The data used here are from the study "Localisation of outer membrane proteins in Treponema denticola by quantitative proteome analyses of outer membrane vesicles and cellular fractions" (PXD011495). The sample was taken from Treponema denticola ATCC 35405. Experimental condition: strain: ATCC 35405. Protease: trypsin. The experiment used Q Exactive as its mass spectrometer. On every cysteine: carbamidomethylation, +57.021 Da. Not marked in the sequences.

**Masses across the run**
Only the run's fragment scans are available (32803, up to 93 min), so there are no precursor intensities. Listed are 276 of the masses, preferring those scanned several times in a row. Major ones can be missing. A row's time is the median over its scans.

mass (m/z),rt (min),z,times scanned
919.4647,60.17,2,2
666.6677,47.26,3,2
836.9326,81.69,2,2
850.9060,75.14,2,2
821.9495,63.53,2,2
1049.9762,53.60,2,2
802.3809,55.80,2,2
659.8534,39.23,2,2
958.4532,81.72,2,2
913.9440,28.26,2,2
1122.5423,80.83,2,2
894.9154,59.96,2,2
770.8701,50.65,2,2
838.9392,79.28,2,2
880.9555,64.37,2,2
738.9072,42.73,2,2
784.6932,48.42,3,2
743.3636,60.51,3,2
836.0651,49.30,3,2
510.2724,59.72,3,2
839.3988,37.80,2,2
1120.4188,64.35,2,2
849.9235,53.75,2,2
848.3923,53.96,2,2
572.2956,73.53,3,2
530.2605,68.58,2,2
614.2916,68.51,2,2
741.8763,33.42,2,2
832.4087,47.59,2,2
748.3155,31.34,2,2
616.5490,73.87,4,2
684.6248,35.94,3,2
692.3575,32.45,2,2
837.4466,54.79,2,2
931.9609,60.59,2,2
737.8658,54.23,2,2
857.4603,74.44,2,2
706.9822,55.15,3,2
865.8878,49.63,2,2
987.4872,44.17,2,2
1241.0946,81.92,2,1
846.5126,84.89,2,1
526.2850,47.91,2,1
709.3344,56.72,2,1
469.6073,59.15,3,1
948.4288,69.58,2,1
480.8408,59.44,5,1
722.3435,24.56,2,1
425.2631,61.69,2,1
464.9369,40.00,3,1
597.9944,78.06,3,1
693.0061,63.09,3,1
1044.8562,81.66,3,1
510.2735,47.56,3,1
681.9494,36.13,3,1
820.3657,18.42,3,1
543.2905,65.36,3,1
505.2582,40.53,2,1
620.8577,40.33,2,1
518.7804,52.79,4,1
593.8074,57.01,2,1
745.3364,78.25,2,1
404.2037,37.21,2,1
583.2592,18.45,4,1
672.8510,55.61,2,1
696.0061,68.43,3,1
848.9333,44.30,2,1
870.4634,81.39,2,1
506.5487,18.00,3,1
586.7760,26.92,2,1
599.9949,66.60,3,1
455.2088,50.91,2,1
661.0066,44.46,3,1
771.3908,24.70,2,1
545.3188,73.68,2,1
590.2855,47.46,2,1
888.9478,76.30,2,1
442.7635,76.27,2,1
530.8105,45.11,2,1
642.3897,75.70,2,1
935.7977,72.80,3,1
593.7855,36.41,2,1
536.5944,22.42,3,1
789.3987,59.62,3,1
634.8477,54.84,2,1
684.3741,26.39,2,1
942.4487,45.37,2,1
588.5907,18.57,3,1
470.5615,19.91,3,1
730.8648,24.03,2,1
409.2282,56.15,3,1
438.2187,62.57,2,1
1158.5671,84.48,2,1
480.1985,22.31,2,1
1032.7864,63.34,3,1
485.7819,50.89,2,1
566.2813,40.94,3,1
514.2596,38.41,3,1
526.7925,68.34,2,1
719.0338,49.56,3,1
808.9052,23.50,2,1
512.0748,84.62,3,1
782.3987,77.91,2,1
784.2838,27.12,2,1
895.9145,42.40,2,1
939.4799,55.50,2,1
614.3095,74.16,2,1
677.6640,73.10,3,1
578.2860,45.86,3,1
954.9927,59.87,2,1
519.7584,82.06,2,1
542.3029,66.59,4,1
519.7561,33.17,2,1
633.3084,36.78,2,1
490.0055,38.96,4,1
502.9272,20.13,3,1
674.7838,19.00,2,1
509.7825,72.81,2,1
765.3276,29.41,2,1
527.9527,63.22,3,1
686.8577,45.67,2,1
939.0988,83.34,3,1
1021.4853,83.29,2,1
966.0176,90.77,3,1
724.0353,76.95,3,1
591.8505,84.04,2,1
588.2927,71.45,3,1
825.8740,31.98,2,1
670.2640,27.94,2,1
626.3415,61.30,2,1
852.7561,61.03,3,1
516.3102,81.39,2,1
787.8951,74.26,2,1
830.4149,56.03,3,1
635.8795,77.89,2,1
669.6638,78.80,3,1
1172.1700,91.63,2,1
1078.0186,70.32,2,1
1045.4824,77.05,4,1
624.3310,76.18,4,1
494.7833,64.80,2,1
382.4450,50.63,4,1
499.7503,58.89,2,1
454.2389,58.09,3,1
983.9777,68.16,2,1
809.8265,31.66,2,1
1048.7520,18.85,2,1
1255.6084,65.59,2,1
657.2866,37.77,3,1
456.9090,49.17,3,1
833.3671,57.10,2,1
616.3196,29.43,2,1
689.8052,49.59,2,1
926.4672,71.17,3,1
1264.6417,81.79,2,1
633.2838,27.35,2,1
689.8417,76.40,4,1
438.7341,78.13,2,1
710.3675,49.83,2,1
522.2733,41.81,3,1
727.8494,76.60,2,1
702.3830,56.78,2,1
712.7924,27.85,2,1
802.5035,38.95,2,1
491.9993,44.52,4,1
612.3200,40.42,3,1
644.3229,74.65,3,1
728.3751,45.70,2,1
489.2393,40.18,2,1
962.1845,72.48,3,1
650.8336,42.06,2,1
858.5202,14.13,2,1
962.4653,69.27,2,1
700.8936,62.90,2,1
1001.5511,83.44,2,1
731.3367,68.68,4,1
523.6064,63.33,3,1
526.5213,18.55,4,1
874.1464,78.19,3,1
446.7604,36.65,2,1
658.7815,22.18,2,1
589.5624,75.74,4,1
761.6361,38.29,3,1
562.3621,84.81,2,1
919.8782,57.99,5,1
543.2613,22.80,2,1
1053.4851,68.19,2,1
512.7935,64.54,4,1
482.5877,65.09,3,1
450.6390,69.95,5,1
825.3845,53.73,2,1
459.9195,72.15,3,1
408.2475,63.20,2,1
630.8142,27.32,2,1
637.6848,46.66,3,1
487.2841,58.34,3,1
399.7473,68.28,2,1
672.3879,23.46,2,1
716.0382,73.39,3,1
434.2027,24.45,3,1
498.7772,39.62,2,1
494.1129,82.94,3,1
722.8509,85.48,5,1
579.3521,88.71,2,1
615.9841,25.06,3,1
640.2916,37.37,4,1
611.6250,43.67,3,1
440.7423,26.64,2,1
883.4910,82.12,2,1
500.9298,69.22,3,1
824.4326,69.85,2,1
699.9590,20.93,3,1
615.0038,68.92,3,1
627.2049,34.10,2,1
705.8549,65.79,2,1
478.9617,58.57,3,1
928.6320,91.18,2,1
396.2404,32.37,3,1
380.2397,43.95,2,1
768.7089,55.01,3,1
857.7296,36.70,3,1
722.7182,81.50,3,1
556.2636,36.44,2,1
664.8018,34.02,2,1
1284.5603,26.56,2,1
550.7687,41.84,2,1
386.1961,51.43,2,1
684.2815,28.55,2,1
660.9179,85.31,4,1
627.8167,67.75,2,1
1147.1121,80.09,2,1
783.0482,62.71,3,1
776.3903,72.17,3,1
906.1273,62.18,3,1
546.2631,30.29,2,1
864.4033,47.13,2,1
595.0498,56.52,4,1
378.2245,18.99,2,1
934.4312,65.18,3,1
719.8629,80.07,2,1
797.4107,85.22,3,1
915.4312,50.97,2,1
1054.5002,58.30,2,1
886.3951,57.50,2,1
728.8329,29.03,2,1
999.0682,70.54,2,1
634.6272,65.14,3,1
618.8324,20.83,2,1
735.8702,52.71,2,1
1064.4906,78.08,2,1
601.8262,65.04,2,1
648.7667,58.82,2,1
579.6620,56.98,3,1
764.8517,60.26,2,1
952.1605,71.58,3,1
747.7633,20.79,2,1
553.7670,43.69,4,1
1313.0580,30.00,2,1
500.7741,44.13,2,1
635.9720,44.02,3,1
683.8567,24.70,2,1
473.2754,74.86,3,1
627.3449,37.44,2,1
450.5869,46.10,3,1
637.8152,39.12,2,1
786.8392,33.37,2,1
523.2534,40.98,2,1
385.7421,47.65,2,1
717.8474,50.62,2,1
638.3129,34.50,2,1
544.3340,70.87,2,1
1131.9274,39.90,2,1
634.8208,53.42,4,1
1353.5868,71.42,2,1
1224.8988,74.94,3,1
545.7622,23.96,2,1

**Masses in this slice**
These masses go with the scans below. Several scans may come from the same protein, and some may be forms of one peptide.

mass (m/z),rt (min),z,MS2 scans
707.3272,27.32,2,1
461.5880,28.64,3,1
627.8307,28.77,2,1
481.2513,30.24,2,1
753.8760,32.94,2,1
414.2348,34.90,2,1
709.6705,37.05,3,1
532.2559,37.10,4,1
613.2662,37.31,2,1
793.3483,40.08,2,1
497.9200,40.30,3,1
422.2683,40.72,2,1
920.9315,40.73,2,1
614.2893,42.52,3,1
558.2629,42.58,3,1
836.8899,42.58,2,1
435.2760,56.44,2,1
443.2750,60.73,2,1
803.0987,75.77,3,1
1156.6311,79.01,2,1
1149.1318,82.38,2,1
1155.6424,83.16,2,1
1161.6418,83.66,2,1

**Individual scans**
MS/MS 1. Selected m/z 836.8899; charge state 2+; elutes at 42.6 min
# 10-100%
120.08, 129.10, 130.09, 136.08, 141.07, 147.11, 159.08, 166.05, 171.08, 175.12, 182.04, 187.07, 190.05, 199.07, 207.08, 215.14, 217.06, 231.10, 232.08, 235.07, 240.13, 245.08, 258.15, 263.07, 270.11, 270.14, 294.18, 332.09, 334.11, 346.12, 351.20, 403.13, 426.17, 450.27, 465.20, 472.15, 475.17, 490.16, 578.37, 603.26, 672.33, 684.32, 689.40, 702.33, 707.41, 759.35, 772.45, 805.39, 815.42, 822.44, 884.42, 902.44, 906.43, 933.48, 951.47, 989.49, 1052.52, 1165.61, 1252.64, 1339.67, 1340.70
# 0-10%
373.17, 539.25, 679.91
Annotated peaks: 147.11 y1+; 294.18 y2+; 351.20 y3+; 450.27 y4+; 578.37 y5+; 707.41 y6+; 822.44 y7+; 951.47 y8+; 1052.52 y9+; 1165.61 y10+; 1252.64 y11+; 1339.67 y12+; 187.07 b2+; 334.11 b3+; 129.10 y1-H2O+; 130.09 y1-NH3+; 689.40 y6-H2O+; 933.48 y8-H2O+; 270.11 b3-CH4SO+; 403.13 b4-H2O+; 490.16 b5-H2O+; 159.08 a2+; 207.08 internal M(+15.99)S-CO; 215.14 internal LT; 217.06 internal M(+15.99)S-H2O; 231.10 internal TE; 235.07 internal M(+15.99)S; 240.13 internal EK-H2O; 245.08 internal ED; 258.15 internal EK; 263.07 internal DM(+15.99); 346.12 internal TED; 373.17 internal DEK; 475.17 internal TEDE; 120.08 imm(F)
Best match: ADM(+15.99)SSLTEDEKVGFK
Match confidence: 0.99

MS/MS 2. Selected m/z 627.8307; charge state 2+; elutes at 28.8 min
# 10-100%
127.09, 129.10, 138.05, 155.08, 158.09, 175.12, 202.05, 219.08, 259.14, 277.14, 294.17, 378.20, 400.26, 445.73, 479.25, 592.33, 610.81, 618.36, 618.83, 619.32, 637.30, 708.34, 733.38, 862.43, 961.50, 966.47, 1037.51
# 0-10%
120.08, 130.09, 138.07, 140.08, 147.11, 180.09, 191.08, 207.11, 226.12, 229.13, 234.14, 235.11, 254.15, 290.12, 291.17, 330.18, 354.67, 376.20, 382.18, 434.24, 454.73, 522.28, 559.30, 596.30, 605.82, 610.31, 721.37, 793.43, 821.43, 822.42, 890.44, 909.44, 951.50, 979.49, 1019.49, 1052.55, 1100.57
Annotated peaks: 175.12 y1+; 434.24 y4+; 618.36 y6+; 733.38 y7+; 862.43 y8+; 961.50 y9+; 559.30 y10++; 294.17 b2+; 522.28 b4+; 637.30 b5+; 708.34 b6+; 354.67 b6++; 821.43 b7+; 454.73 b8++; 979.49 b9+; 158.09 y1-NH3+; 259.14 y2-NH3+; 330.18 y3-NH3+; 1100.57 y10-NH3+; 277.14 b2-NH3+; 890.44 b8-H2O+; 445.73 b8-H2O++; 793.43 a7+; 951.50 a9+; 618.83 prec-H2O++; 619.32 prec-NH3++
Best match: HRVEDALSATR
Match confidence: 0.99
Probably mixed in: AM(+15.99)AGSTEITSGSK/2 at m/z 628.30, with 147.11 y1+; 219.08 b2+; 290.12 b3+; 291.17 y3+; 378.20 y4+; 479.25 y5+; 592.33 y6+; 822.42 y8+; 966.47 y10+; 1037.51 y11+

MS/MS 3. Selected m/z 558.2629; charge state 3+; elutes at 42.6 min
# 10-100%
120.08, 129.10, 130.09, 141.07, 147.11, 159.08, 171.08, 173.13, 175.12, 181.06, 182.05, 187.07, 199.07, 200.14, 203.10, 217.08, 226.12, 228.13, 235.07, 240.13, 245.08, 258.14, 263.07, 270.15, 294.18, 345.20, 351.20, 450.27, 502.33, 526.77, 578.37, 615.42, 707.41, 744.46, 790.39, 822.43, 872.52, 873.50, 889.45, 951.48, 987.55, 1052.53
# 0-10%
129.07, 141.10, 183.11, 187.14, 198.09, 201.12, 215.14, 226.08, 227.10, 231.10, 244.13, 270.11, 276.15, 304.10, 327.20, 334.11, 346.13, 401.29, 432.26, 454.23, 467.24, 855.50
The same neutral mass as scan 1, in a different charge state and at about the same time. Recurring here: scan 1's y2+, y3+, y4+, y5+, y6+, y7+, y8+ and y9+.
Annotated peaks: 147.11 y1+; 294.18 y2+; 351.20 y3+; 450.27 y4+; 578.37 y5+; 707.41 y6+; 822.43 y7+; 951.48 y8+; 1052.53 y9+; 526.77 y9++; 187.07 b2+; 334.11 b3+; 129.10 y1-H2O+; 130.09 y1-NH3+; 432.26 y4-H2O+; 345.20 y6-H2O++; 467.24 y8-H2O++; 270.11 b3-CH4SO+; 159.08 a2+; 346.13 internal TED; 120.08 imm(F)
Best match: ADM(+15.99)SSLTEDEKVGFK
Match confidence: 0.99
Probably mixed in: KDQELTLIR/2 at m/z 558.32, with 175.12 y1+; 244.13 b2+; 401.29 y3+; 502.33 y4+; 615.42 y5+; 744.46 y6+; 872.52 y7+; 987.55 y8+

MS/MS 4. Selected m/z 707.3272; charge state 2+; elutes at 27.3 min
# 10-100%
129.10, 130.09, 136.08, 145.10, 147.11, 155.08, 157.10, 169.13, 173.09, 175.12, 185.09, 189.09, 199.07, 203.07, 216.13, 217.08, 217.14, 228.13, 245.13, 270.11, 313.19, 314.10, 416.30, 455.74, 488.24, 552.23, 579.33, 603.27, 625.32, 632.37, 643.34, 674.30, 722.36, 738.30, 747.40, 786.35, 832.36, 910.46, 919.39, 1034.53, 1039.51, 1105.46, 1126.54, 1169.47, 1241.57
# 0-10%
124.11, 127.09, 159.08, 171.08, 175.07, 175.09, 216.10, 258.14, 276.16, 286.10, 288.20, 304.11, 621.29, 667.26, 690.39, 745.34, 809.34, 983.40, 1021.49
Annotated peaks: 175.12 y1+; 288.20 y2+; 416.30 y3+; 632.37 y5+; 747.40 y6+; 910.46 y7+; 455.74 y7++; 1039.51 y8+; 1126.54 y9+; 1241.57 y10+; 621.29 y10++; 173.09 b2+; 667.26 b6+; 1021.49 y8-H2O+; 155.08 b2-H2O+; 270.11 b3-H2O+; 145.10 a2+; 286.10 internal TDS-H2O; 304.11 internal TDS; 136.08 imm(Y)
Best match: ATDSEYDSEKLR
Match confidence: 0.99

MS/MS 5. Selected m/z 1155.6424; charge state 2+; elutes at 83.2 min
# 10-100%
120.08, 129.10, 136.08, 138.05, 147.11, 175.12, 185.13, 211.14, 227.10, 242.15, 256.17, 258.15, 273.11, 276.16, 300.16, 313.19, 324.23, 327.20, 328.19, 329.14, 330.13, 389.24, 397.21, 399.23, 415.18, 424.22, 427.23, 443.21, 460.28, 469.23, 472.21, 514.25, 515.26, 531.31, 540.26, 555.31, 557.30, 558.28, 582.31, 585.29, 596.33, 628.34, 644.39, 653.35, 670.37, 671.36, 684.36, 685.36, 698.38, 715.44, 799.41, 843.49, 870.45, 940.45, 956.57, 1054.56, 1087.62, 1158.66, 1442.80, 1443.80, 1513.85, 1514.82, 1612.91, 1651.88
Annotated peaks: 147.11 y1+; 276.16 y2+; 389.24 y3+; 460.28 y4+; 531.31 y5+; 644.39 y6+; 715.44 y7+; 843.49 y8+; 956.57 y9+; 1087.62 y10+; 1158.66 y11+; 1442.80 y15+; 1513.85 y16+; 1612.91 y17+; 256.17 b3+; 399.23 b4+; 585.29 b6+; 698.38 b7+; 129.10 y1-H2O+; 258.15 y2-H2O+; 557.30 a6+; 670.37 a7+; 242.15 internal GLA; 300.16 internal EGI; 313.19 internal IQA; 327.20 internal AIAA; 330.13 internal E(+14.02)EG; 443.21 internal IE(+14.02)EG; 1443.80 y15+ iso1
Best match: AAIE(+14.02)EGIVAGGGLAMIQAIAALEK
Match confidence: 0.80
Other possibilities: AAIEE(+14.02)GIVAGGGLAMIQAIAALEK [0.10]
These differ only in where the modification sits.

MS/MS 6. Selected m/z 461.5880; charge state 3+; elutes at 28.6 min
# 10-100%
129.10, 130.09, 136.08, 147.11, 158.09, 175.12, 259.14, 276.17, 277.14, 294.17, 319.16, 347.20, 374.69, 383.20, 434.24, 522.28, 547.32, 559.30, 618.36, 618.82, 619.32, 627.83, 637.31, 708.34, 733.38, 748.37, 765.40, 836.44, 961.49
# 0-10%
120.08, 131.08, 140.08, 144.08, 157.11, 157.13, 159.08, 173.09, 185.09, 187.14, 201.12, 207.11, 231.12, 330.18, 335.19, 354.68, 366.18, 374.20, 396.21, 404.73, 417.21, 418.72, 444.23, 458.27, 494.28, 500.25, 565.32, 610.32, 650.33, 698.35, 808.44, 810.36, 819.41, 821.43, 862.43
Relative to scan 2, this peptide measures about 128.10 Da heavier. Recurring here: scan 2's y1+, y4+, y6+, y7+, y8+, y9+ and y10++. Moved by the same mass, divided by the ion's charge: scan 2's b5+ to 765.40 (b6+ here), b6+ to 836.44 (b7+ here), b6++ to 418.72 (b7++ here).
Annotated peaks: 175.12 y1+; 276.17 y2+; 347.20 y3+; 434.24 y4+; 547.32 y5+; 618.36 y6+; 733.38 y7+; 862.43 y8+; 961.49 y9+; 559.30 y10++; 627.83 y11++; 765.40 b6+; 383.20 b6++; 836.44 b7+; 418.72 b7++; 157.11 y1-H2O+; 158.09 y1-NH3+; 259.14 y2-NH3+; 330.18 y3-NH3+; 417.21 y4-NH3+; 618.82 y11-H2O++; 619.32 y11-NH3++; 748.37 b6-NH3+; 374.20 b6-H2O++; 374.69 b6-NH3++; 819.41 b7-NH3+; 808.44 a7+; 131.08 internal SA-CO; 159.08 internal SA; 173.09 internal AT; 201.12 internal LS; 294.17 internal HR; 500.25 internal RVED; 522.28 internal HRVE
Best match: KHRVEDALSATR
Match confidence: 0.99

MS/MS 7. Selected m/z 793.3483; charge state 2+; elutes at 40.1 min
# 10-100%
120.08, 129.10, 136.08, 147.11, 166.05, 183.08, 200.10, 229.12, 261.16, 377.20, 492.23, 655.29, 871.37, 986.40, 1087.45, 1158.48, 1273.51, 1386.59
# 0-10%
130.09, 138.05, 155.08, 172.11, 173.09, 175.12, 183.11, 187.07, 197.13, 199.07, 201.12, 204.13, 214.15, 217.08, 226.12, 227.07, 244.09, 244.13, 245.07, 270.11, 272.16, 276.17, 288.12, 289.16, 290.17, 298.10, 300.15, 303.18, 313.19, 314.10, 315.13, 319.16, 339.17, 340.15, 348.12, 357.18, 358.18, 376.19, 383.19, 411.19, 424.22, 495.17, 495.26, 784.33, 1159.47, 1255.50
Annotated peaks: 147.11 y1+; 290.17 y2+; 377.20 y3+; 492.23 y4+; 655.29 y5+; 784.33 y6+; 871.37 y7+; 986.40 y8+; 1087.45 y9+; 1158.48 y10+; 1273.51 y11+; 1386.59 y12+; 200.10 b2+; 313.19 b3+; 129.10 y1-H2O+; 130.09 y1-NH3+; 272.16 y2-H2O+; 1255.50 y11-H2O+; 183.08 b2-NH3+; 411.19 b4-NH3+; 172.11 a2+; 155.08 internal AT-H2O; 173.09 internal AT; 187.07 internal DA; 199.07 internal TD-H2O; 201.12 internal LD-CO; 217.08 internal TD; 229.12 internal LD; 270.11 internal DAT-H2O; 288.12 internal DAT; 300.15 internal LDA; 357.18 internal QLD; 495.17 internal DSEY; 136.08 imm(Y)
Best match: AQLDATDSEYDSE(+14.02)K
Match confidence: 0.90

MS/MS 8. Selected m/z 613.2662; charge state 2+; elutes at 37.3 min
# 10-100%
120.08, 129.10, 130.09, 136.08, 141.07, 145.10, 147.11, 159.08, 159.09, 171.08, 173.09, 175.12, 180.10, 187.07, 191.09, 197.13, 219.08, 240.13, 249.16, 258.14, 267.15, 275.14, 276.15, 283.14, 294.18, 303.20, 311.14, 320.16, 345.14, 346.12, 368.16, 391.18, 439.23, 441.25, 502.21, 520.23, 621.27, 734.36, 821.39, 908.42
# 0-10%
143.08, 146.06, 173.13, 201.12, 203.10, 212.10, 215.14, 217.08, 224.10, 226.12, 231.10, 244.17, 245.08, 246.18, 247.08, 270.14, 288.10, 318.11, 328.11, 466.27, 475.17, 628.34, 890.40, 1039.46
Annotated peaks: 147.11 y1+; 276.15 y2+; 391.18 y3+; 520.23 y4+; 621.27 y5+; 311.14 y5++; 734.36 y6+; 821.39 y7+; 908.42 y8+; 1039.46 y9+; 187.07 b2+; 318.11 b3+; 129.10 y1-H2O+; 130.09 y1-NH3+; 258.14 y2-H2O+; 502.21 y4-H2O+; 890.40 y8-H2O+; 159.08 a2+; 328.11 internal TED-H2O; 346.12 internal TED; 475.17 internal TEDE
Best match: ADMSSLTEDEK
Match confidence: 0.99

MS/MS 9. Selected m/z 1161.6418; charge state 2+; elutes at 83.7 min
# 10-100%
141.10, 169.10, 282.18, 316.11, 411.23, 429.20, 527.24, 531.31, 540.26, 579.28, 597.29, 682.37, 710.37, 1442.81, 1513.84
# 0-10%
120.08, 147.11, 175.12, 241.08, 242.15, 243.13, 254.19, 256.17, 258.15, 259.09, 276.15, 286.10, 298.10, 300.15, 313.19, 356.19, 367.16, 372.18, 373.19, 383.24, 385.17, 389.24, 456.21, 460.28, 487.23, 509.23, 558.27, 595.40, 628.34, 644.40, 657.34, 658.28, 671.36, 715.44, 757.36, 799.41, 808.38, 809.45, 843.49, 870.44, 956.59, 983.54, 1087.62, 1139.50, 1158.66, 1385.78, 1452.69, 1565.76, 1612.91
Annotated peaks: 147.11 y1+; 276.15 y2+; 389.24 y3+; 460.28 y4+; 531.31 y5+; 644.40 y6+; 715.44 y7+; 843.49 y8+; 956.59 y9+; 1087.62 y10+; 1158.66 y11+; 1385.78 y14+; 1442.81 y15+; 1513.84 y16+; 1612.91 y17+; 169.10 b2+; 282.18 b3+; 411.23 b4+; 540.26 b5+; 597.29 b6+; 710.37 b7+; 809.45 b8+; 258.15 y2-H2O+; 579.28 b6-H2O+; 141.10 a2+; 254.19 a3+; 682.37 a7+; 241.08 internal EE-H2O; 242.15 internal IQ; 243.13 internal IE; 256.17 internal AIA; 259.09 internal EE; 298.10 internal EEG-H2O; 300.15 internal EGI; 313.19 internal IQA; 316.11 internal EEG; 372.18 internal IEE; 429.20 internal IEEG
Best match: (+26.02)-AAIEEGIVAGGGLAMIQAIAALEK
Match confidence: 0.90

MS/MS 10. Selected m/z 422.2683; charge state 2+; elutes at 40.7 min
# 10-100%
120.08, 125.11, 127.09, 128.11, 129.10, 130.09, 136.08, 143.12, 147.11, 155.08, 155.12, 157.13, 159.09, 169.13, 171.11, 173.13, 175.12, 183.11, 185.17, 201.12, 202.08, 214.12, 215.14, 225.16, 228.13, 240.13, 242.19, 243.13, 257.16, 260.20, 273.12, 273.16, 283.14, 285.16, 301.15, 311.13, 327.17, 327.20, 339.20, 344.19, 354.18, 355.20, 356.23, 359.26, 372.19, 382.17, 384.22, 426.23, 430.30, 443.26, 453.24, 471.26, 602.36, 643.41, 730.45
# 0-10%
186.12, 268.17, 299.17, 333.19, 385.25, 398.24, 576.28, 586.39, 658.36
Annotated peaks: 147.11 y1+; 260.20 y2+; 359.26 y3+; 430.30 y4+; 586.39 y6+; 643.41 y7+; 730.45 y8+; 201.12 b2+; 129.10 y1-H2O+; 130.09 y1-NH3+; 242.19 y2-H2O+; 183.11 b2-H2O+; 240.13 b3-H2O+; 173.13 a2+; 202.08 internal SGG; 214.12 internal GGV; 228.13 internal GVA; 285.16 internal GGVA; 301.15 internal SGGV; 327.20 internal GVAV
Best match: LSGGVAVIK
Match confidence: 0.99

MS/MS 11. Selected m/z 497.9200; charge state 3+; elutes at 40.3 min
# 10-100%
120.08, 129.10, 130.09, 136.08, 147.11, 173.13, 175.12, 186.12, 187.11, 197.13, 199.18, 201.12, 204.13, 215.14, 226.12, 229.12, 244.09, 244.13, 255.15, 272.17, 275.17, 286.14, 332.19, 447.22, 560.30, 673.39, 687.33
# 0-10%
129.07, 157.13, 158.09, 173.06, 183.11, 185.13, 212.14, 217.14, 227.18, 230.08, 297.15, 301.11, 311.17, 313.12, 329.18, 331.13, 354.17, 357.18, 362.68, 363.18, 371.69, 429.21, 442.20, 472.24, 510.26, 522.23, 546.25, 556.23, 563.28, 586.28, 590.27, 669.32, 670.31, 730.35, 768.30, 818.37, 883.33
Annotated peaks: 147.11 y1+; 204.13 y2+; 275.17 y3+; 332.19 y4+; 447.22 y5+; 560.30 y6+; 673.39 y7+; 510.26 y10++; 229.12 b2+; 472.24 b4+; 586.28 b5+; 687.33 b6+; 818.37 b7+; 129.10 y1-H2O+; 130.09 y1-NH3+; 186.12 y2-H2O+; 187.11 y2-NH3+; 429.21 y5-H2O+; 669.32 b6-H2O+; 201.12 a2+; 129.07 internal GA; 173.06 internal DG; 199.18 internal II-CO; 227.18 internal II; 230.08 internal DN; 244.09 internal DGA; 244.13 internal DK; 286.14 internal IDG; 301.11 internal DGAG; 313.12 internal DNT-H2O; 331.13 internal DNT; 357.18 internal IDGA
Best match: IDKDNTMIIDGAGK isolated at M+1
Match confidence: 0.90

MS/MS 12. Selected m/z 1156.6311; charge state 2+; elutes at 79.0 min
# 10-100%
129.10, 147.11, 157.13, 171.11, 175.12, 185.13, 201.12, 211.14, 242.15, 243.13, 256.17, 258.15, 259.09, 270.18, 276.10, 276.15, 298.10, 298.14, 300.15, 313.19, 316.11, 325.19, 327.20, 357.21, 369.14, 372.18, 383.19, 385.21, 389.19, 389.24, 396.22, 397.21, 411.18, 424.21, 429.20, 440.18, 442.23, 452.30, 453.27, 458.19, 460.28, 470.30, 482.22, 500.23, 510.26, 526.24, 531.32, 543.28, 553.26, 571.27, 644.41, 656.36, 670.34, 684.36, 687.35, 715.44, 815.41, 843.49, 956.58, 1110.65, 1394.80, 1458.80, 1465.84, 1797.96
Relative to scan 9, this peptide measures about 10.02 Da lighter. Recurring here: scan 9's y1+, y2+, y3+, y4+, y5+, y7+, y8+ and y9+.
Annotated peaks: 147.11 y1+; 276.15 y2+; 389.24 y3+; 460.28 y4+; 531.32 y5+; 715.44 y7+; 843.49 y8+; 956.58 y9+; 1458.80 y15+; 256.17 b3+; 385.21 b4+; 571.27 b6+; 684.36 b7+; 129.10 y1-H2O+; 258.15 y2-H2O+; 1110.65 y11-CH4SO+; 1394.80 y15-CH4SO+; 1465.84 y16-CH4SO+; 553.26 b6-H2O+; 357.21 a4+; 543.28 a6+; 656.36 a7+; 242.15 internal GLA; 270.18 internal GIV; 298.10 internal EEG-H2O; 300.15 internal EGI; 313.19 internal IQA; 316.11 internal EEG; 327.20 internal AIAA; 372.18 internal IEE; 389.19 internal M(+15.99)IQ; 429.20 internal IEEG
Best match: AAIEEGIVAGGGLAM(+15.99)IQAIAALEK
Match confidence: 0.98

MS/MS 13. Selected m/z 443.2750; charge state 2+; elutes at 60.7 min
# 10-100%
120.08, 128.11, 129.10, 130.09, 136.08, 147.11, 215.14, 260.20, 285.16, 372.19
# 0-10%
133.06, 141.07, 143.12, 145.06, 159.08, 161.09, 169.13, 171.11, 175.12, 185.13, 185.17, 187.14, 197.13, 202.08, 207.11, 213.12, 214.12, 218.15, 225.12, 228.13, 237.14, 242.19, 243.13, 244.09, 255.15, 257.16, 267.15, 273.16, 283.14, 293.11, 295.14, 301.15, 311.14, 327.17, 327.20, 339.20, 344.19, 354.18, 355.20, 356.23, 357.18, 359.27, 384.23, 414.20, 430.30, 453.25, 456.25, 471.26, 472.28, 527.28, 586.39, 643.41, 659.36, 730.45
Against scan 10, the neutral mass is about 42.01 Da heavier. Recurring here: that scan's y1+, y2+, y3+, y4+, y6+, y7+ and y8+. Shifted by that mass: that scan's b2+ to 243.13.
Annotated peaks: 147.11 y1+; 260.20 y2+; 359.27 y3+; 430.30 y4+; 586.39 y6+; 643.41 y7+; 730.45 y8+; 243.13 b2+; 357.18 b4+; 456.25 b5+; 527.28 b6+; 129.10 y1-H2O+; 130.09 y1-NH3+; 242.19 y2-H2O+; 225.12 b2-H2O+; 128.11 a1+; 215.14 a2+; 143.12 internal VA-CO; 145.06 internal SG; 171.11 internal VA; 202.08 internal SGG; 214.12 internal GGV; 228.13 internal GVA; 285.16 internal GGVA; 301.15 internal SGGV; 327.20 internal GVAV
Best match: (+42.01)-LSGGVAVIK
Match confidence: 0.90

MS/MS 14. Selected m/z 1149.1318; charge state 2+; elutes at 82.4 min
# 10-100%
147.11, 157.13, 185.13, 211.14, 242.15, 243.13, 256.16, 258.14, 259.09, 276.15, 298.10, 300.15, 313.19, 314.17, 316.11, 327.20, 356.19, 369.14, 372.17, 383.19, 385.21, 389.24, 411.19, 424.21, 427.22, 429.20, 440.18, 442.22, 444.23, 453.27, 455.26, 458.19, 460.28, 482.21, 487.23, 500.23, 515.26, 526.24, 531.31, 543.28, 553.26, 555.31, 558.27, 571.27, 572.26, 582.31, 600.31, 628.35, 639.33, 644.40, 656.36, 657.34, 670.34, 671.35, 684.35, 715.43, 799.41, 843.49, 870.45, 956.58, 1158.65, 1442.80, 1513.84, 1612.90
Annotated peaks: 147.11 y1+; 276.15 y2+; 389.24 y3+; 460.28 y4+; 531.31 y5+; 644.40 y6+; 715.43 y7+; 843.49 y8+; 956.58 y9+; 1158.65 y11+; 1442.80 y15+; 1513.84 y16+; 1612.90 y17+; 256.16 b3+; 385.21 b4+; 571.27 b6+; 684.35 b7+; 258.14 y2-H2O+; 553.26 b6-H2O+; 543.28 a6+; 656.36 a7+; 242.15 internal GLA; 298.10 internal EEG-H2O; 300.15 internal EGI; 313.19 internal IQA; 314.17 internal AIE; 316.11 internal EEG; 327.20 internal AIAA; 372.17 internal IEE; 429.20 internal IEEG; 444.23 internal AMIQ
Best match: AAIEEGIVAGGGLAMIQAIAALEK isolated at M+1
Match confidence: 0.99

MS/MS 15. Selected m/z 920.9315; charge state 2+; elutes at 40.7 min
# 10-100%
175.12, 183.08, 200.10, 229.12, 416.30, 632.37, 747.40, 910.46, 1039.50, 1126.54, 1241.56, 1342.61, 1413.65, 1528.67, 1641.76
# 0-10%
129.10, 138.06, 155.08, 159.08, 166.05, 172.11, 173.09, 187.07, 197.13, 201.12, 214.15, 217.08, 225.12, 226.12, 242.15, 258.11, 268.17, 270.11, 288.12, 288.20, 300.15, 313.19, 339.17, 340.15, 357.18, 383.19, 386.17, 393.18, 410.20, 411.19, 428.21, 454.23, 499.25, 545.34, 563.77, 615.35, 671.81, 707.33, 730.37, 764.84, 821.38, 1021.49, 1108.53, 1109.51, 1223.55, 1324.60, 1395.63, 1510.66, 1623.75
Compared with scan 4, the neutral mass is about 427.21 Da heavier. The peaks in common include scan 4's y2+, y3+, y5+, y6+, y7+, y8+, y9+ and y10+.
Annotated peaks: 175.12 y1+; 288.20 y2+; 416.30 y3+; 545.34 y4+; 632.37 y5+; 747.40 y6+; 910.46 y7+; 1039.50 y8+; 1126.54 y9+; 563.77 y9++; 1241.56 y10+; 1342.61 y11+; 671.81 y11++; 1413.65 y12+; 707.33 y12++; 1528.67 y13+; 764.84 y13++; 1641.76 y14+; 821.38 y14++; 200.10 b2+; 313.19 b3+; 428.21 b4+; 499.25 b5+; 615.35 y5-NH3+; 730.37 y6-NH3+; 1021.49 y8-H2O+; 1108.53 y9-H2O+; 1109.51 y9-NH3+; 1223.55 y10-H2O+; 1324.60 y11-H2O+; 1395.63 y12-H2O+; 1510.66 y13-H2O+; 1623.75 y14-H2O+; 183.08 b2-NH3+; 410.20 b4-H2O+; 411.19 b4-NH3+; 172.11 a2+; 155.08 internal AT-H2O; 159.08 internal DA-CO; 173.09 internal AT; 187.07 internal DA; 201.12 internal LD-CO; 214.15 internal QL-CO; 217.08 internal TD; 229.12 internal LD; 242.15 internal QL; 270.11 internal DAT-H2O; 288.12 internal DAT; 300.15 internal LDA; 357.18 internal QLD
Best match: AQLDATDSEYDSEKLR
Match confidence: 0.99

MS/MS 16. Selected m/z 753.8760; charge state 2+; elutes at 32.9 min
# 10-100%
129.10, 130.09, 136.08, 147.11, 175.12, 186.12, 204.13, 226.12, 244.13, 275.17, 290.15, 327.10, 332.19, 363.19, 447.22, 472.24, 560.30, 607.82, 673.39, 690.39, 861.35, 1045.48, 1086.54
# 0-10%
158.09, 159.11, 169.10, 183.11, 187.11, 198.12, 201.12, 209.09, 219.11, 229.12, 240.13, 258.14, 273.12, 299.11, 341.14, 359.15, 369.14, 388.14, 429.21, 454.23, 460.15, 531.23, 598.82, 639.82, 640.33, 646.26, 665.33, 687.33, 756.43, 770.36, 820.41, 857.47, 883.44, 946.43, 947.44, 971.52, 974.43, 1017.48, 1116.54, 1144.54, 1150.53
Annotated peaks: 147.11 y1+; 204.13 y2+; 275.17 y3+; 332.19 y4+; 447.22 y5+; 560.30 y6+; 673.39 y7+; 1150.53 y11+; 639.82 y12++; 229.12 b2+; 472.24 b4+; 687.33 b6+; 947.44 b8+; 129.10 y1-H2O+; 130.09 y1-NH3+; 186.12 y2-H2O+; 187.11 y2-NH3+; 258.14 y3-NH3+; 429.21 y5-H2O+; 857.47 y9-CH4SO+; 971.52 y10-CH4SO+; 1086.54 y11-CH4SO+; 607.82 y12-CH4SO++; 454.23 b4-H2O+; 201.12 a2+; 359.15 internal DKD
Best match: IDKDNTM(+15.99)IIDGAGK
Match confidence: 0.99

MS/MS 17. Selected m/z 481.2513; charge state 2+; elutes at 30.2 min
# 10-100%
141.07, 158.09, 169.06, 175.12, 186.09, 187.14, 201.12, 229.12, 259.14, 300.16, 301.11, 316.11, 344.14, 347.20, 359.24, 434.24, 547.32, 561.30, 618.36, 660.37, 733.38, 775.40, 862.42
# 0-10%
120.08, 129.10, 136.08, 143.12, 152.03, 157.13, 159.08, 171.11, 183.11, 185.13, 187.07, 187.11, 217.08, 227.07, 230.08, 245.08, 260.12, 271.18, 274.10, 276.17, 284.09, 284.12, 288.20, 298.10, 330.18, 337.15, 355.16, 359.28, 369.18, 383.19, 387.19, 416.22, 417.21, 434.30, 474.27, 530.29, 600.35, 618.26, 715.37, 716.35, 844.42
Relative to scan 2, this peptide measures about 293.16 Da lighter. Shared peaks include scan 2's y1+, y4+, y6+, y7+ and y8+. Moved by the same mass: scan 2's b4+ to 229.12 (b2+ here), b5+ to 344.14 (b3+ here).
Annotated peaks: 175.12 y1+; 276.17 y2+; 347.20 y3+; 434.24 y4+; 547.32 y5+; 618.36 y6+; 733.38 y7+; 862.42 y8+; 229.12 b2+; 344.14 b3+; 158.09 y1-NH3+; 259.14 y2-NH3+; 330.18 y3-NH3+; 416.22 y4-H2O+; 417.21 y4-NH3+; 530.29 y5-NH3+; 600.35 y6-H2O+; 715.37 y7-H2O+; 716.35 y7-NH3+; 844.42 y8-H2O+; 201.12 a2+; 141.07 internal SA-H2O; 157.13 internal AL-CO; 159.08 internal SA; 185.13 internal AL; 187.07 internal DA; 217.08 internal ED-CO; 227.07 internal ED-H2O; 245.08 internal ED; 260.12 internal SAT; 298.10 internal EDA-H2O; 300.16 internal DAL; 316.11 internal EDA; 387.19 internal DALS
Best match: VEDALSATR
Match confidence: 0.99

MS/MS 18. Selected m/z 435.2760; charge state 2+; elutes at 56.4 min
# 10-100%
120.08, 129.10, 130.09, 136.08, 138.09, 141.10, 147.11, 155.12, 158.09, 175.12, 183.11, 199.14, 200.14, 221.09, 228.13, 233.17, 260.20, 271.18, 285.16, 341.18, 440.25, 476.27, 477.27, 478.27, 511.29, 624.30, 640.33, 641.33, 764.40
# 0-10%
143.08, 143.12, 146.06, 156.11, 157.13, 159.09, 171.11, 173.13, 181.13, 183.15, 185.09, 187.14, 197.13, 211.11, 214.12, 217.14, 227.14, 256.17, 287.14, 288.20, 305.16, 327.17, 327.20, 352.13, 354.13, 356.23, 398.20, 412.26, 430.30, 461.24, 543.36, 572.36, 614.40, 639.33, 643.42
Relative to scan 10, the neutral mass is about 26.02 Da heavier. Recurring here: scan 10's y1+, y2+, y4+ and y7+. Shifted by that mass: scan 10's b2+ to 227.14.
Annotated peaks: 147.11 y1+; 260.20 y2+; 430.30 y4+; 643.42 y7+; 227.14 b2+; 341.18 b4+; 440.25 b5+; 511.29 b6+; 129.10 y1-H2O+; 130.09 y1-NH3+; 199.14 a2+; 256.17 a3+; 412.26 a5+
Best match: (+26.02)-LSGGVAVIK
Match confidence: 0.90

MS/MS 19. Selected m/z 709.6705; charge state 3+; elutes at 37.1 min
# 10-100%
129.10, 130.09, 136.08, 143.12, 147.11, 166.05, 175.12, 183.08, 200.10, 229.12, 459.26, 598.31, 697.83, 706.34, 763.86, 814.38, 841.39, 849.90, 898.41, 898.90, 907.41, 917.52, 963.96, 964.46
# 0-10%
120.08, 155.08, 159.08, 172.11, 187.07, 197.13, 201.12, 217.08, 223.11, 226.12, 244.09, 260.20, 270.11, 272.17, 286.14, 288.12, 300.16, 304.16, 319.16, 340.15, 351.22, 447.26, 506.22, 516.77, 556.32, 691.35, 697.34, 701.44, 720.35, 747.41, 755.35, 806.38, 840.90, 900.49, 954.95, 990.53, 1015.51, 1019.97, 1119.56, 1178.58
Annotated peaks: 175.12 y1+; 304.16 y2+; 701.44 y5+; 351.22 y5++; 917.52 y7+; 459.26 y7++; 516.77 y8++; 598.31 y9++; 706.34 y11++; 763.86 y12++; 814.38 y13++; 849.90 y14++; 907.41 y15++; 963.96 y16++; 200.10 b2+; 556.32 y4-NH3+; 900.49 y7-NH3+; 1015.51 y8-NH3+; 1178.58 y9-NH3+; 697.34 y11-H2O++; 697.83 y11-NH3++; 755.35 y12-NH3++; 840.90 y14-H2O++; 841.39 y14-NH3++; 898.41 y15-H2O++; 898.90 y15-NH3++; 954.95 y16-H2O++; 183.08 b2-NH3+; 172.11 a2+; 159.08 internal DA-CO; 187.07 internal DA; 201.12 internal LD-CO; 217.08 internal TD; 229.12 internal LD; 270.11 internal DAT-H2O; 288.12 internal DAT; 300.16 internal LDA; 136.08 imm(Y); 964.46 y16++ iso1
Best match: AQLDATDSEYDSEKLRER isolated at M+1
Match confidence: 0.99

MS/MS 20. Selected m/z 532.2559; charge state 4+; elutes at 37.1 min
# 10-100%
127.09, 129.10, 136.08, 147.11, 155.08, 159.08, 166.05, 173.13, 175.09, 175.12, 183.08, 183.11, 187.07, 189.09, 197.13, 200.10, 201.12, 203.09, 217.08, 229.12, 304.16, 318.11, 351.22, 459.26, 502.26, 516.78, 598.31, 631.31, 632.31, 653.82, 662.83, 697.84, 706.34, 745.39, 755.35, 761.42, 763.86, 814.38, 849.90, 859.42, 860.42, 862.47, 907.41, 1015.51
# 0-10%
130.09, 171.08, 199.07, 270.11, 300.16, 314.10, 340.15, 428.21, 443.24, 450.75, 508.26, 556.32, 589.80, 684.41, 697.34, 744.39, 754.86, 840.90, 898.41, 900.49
Against scan 15, this peptide measures about 285.15 Da heavier. Shared peaks include that scan's b2+, b4+ and y1+. Moved by the same mass, divided by the ion's charge: scan 15's y9++ to 706.34 (y11++ here), y11++ to 814.38 (y13++ here), y12++ to 849.90 (y14++ here), y13++ to 907.41 (y15++ here).
Annotated peaks: 175.12 y1+; 304.16 y2+; 351.22 y5++; 459.26 y7++; 516.78 y8++; 598.31 y9++; 662.83 y10++; 706.34 y11++; 763.86 y12++; 814.38 y13++; 849.90 y14++; 907.41 y15++; 200.10 b2+; 428.21 b4+; 443.24 y3-NH3+; 556.32 y4-NH3+; 684.41 y5-NH3+; 900.49 y7-NH3+; 450.75 y7-NH3++; 1015.51 y8-NH3+; 508.26 y8-NH3++; 589.80 y9-NH3++; 653.82 y10-H2O++; 697.34 y11-H2O++; 697.84 y11-NH3++; 754.86 y12-H2O++; 755.35 y12-NH3++; 840.90 y14-H2O++; 898.41 y15-H2O++; 183.08 b2-NH3+; 159.08 internal DA-CO; 187.07 internal DA; 189.09 internal TD-CO; 199.07 internal TD-H2O; 201.12 internal LD-CO; 217.08 internal TD; 229.12 internal LD; 300.16 internal LDA; 136.08 imm(Y)
Best match: AQLDATDSEYDSEKLRER
Match confidence: 0.99

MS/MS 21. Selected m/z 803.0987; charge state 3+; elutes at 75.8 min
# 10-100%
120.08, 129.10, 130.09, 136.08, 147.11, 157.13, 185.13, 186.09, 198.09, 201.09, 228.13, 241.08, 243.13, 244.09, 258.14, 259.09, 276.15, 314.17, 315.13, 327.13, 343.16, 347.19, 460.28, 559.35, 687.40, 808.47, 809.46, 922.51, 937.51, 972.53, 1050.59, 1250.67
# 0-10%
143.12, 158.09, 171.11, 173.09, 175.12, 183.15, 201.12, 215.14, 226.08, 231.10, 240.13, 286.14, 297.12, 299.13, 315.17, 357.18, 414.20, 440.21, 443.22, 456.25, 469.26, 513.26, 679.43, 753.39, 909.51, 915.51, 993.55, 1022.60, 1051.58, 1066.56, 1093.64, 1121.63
Annotated peaks: 147.11 y1+; 276.15 y2+; 347.19 y3+; 460.28 y4+; 559.35 y5+; 687.40 y7+; 915.51 y9+; 972.53 y10+; 185.13 b2+; 314.17 b3+; 443.22 b4+; 809.46 b7+; 937.51 b8+; 469.26 b8++; 1050.59 b9+; 1121.63 b10+; 1250.67 b11+; 129.10 y1-H2O+; 130.09 y1-NH3+; 258.14 y2-H2O+; 157.13 a2+; 909.51 a8+; 1022.60 a9+; 1093.64 a10+; 143.12 internal GL-CO; 158.09 internal NA-CO; 171.11 internal GL; 173.09 internal AE-CO; 186.09 internal NA; 201.09 internal AE; 215.14 internal LE-CO; 226.08 internal EN-H2O; 228.13 internal GAV; 231.10 internal EE-CO; 241.08 internal EE-H2O; 243.13 internal LE; 244.09 internal EN; 259.09 internal EE; 286.14 internal GLD; 297.12 internal AEN-H2O; 315.13 internal AEN; 343.16 internal GLDG; 357.18 internal AGLD; 679.43 internal PIRQIA
Best match: ALEEPIRQIAENAGLDGAVIAEK
Match confidence: 0.99

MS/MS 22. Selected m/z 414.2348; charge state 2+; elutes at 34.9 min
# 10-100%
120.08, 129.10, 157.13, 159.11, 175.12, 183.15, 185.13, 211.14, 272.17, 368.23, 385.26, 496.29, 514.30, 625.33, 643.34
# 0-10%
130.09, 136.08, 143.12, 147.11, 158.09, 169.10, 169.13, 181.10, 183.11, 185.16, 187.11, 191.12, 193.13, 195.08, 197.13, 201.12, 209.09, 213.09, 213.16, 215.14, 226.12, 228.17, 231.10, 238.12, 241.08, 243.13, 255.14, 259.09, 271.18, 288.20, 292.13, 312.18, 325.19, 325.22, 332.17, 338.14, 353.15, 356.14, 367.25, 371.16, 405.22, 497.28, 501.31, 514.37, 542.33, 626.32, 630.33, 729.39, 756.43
Annotated peaks: 175.12 y1+; 288.20 y2+; 385.26 y3+; 514.30 y4+; 643.34 y5+; 756.43 y6+; 185.13 b2+; 158.09 y1-NH3+; 271.18 y2-NH3+; 367.25 y3-H2O+; 368.23 y3-NH3+; 496.29 y4-H2O+; 625.33 y5-H2O+; 157.13 a2+; 183.15 internal PI-CO; 211.14 internal PI; 215.14 internal LE-CO; 231.10 internal EE-CO; 241.08 internal EE-H2O; 243.13 internal LE; 259.09 internal EE; 338.14 internal EEP-H2O; 356.14 internal EEP
Best match: ALEEPIR
Match confidence: 0.99

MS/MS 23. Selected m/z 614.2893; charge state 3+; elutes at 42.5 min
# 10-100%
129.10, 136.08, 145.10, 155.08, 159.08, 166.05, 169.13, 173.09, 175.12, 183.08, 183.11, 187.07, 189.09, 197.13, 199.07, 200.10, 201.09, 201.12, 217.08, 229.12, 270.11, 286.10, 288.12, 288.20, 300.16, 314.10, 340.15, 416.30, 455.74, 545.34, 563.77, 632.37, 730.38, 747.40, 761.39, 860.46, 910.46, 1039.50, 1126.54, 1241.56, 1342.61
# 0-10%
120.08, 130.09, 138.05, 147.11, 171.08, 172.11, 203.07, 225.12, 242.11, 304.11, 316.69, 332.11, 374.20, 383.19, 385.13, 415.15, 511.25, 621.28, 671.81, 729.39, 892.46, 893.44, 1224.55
Same neutral mass as scan 15, at another charge, but 2 min later. Shared peaks include that scan's y6+, y7+, y8+, y9+, y9++, y10+, y11+ and y11++.
Annotated peaks: 175.12 y1+; 288.20 y2+; 416.30 y3+; 545.34 y4+; 632.37 y5+; 316.69 y5++; 747.40 y6+; 374.20 y6++; 910.46 y7+; 455.74 y7++; 1039.50 y8+; 1126.54 y9+; 563.77 y9++; 1241.56 y10+; 621.28 y10++; 1342.61 y11+; 671.81 y11++; 200.10 b2+; 729.39 y6-H2O+; 730.38 y6-NH3+; 892.46 y7-H2O+; 893.44 y7-NH3+; 511.25 y8-H2O++; 1224.55 y10-NH3+; 183.08 b2-NH3+; 172.11 a2+; 145.10 internal AT-CO; 155.08 internal AT-H2O; 159.08 internal DA-CO; 173.09 internal AT; 187.07 internal DA; 189.09 internal TD-CO; 199.07 internal TD-H2O; 201.12 internal LD-CO; 203.07 internal DS; 217.08 internal TD; 229.12 internal LD; 270.11 internal DAT-H2O; 286.10 internal TDS-H2O; 288.12 internal DAT; 300.16 internal LDA; 304.11 internal TDS; 314.10 internal DSE-H2O; 332.11 internal DSE; 136.08 imm(Y)
Best match: AQLDATDSEYDSEKLR
Match confidence: 0.99

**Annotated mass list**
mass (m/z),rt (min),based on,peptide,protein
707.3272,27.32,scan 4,ATDSEYDSEKLR,groEL
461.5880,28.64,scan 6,KHRVEDALSATR,groEL
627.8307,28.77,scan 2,HRVEDALSATR,groEL
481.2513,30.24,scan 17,VEDALSATR,groEL
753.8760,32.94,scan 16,IDKDNTM(+15.99)IIDGAGK,groEL
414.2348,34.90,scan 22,ALEEPIR,groEL
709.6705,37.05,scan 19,AQLDATDSEYDSEKLRER isolated at M+1,groEL
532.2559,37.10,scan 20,AQLDATDSEYDSEKLRER,groEL
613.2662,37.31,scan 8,ADMSSLTEDEK,groEL
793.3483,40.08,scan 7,AQLDATDSEYDSE(+14.02)K,groEL
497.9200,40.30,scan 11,IDKDNTMIIDGAGK isolated at M+1,groEL
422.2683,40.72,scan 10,LSGGVAVIK,groEL
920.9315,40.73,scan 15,AQLDATDSEYDSEKLR,groEL
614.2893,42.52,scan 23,AQLDATDSEYDSEKLR,groEL
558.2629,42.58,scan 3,ADM(+15.99)SSLTEDEKVGFK,groEL
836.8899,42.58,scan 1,ADM(+15.99)SSLTEDEKVGFK,groEL
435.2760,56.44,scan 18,(+26.02)-LSGGVAVIK,groEL
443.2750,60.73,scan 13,(+42.01)-LSGGVAVIK,groEL
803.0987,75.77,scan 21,ALEEPIRQIAENAGLDGAVIAEK,groEL
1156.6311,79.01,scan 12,AAIEEGIVAGGGLAM(+15.99)IQAIAALEK,groEL
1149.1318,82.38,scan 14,AAIEEGIVAGGGLAMIQAIAALEK isolated at M+1,groEL
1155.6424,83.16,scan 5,AAIE(+14.02)EGIVAGGGLAMIQAIAALEK (site uncertain),groEL
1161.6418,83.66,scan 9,(+26.02)-AAIEEGIVAGGGLAMIQAIAALEK,groEL

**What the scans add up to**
- Scans 1, 2, 3, 4, 5, 6, 7, 8, 9, 10, 11, 12, 13, 14, 15, 16, 17, 18, 19, 20, 21, 22 and 23: 14 peptides of Chaperonin GroEL (groEL, Q73NH7). These scans cover residues 324-337, 350-367, 371-379, 392-442 and 447-469 of its 544 residues.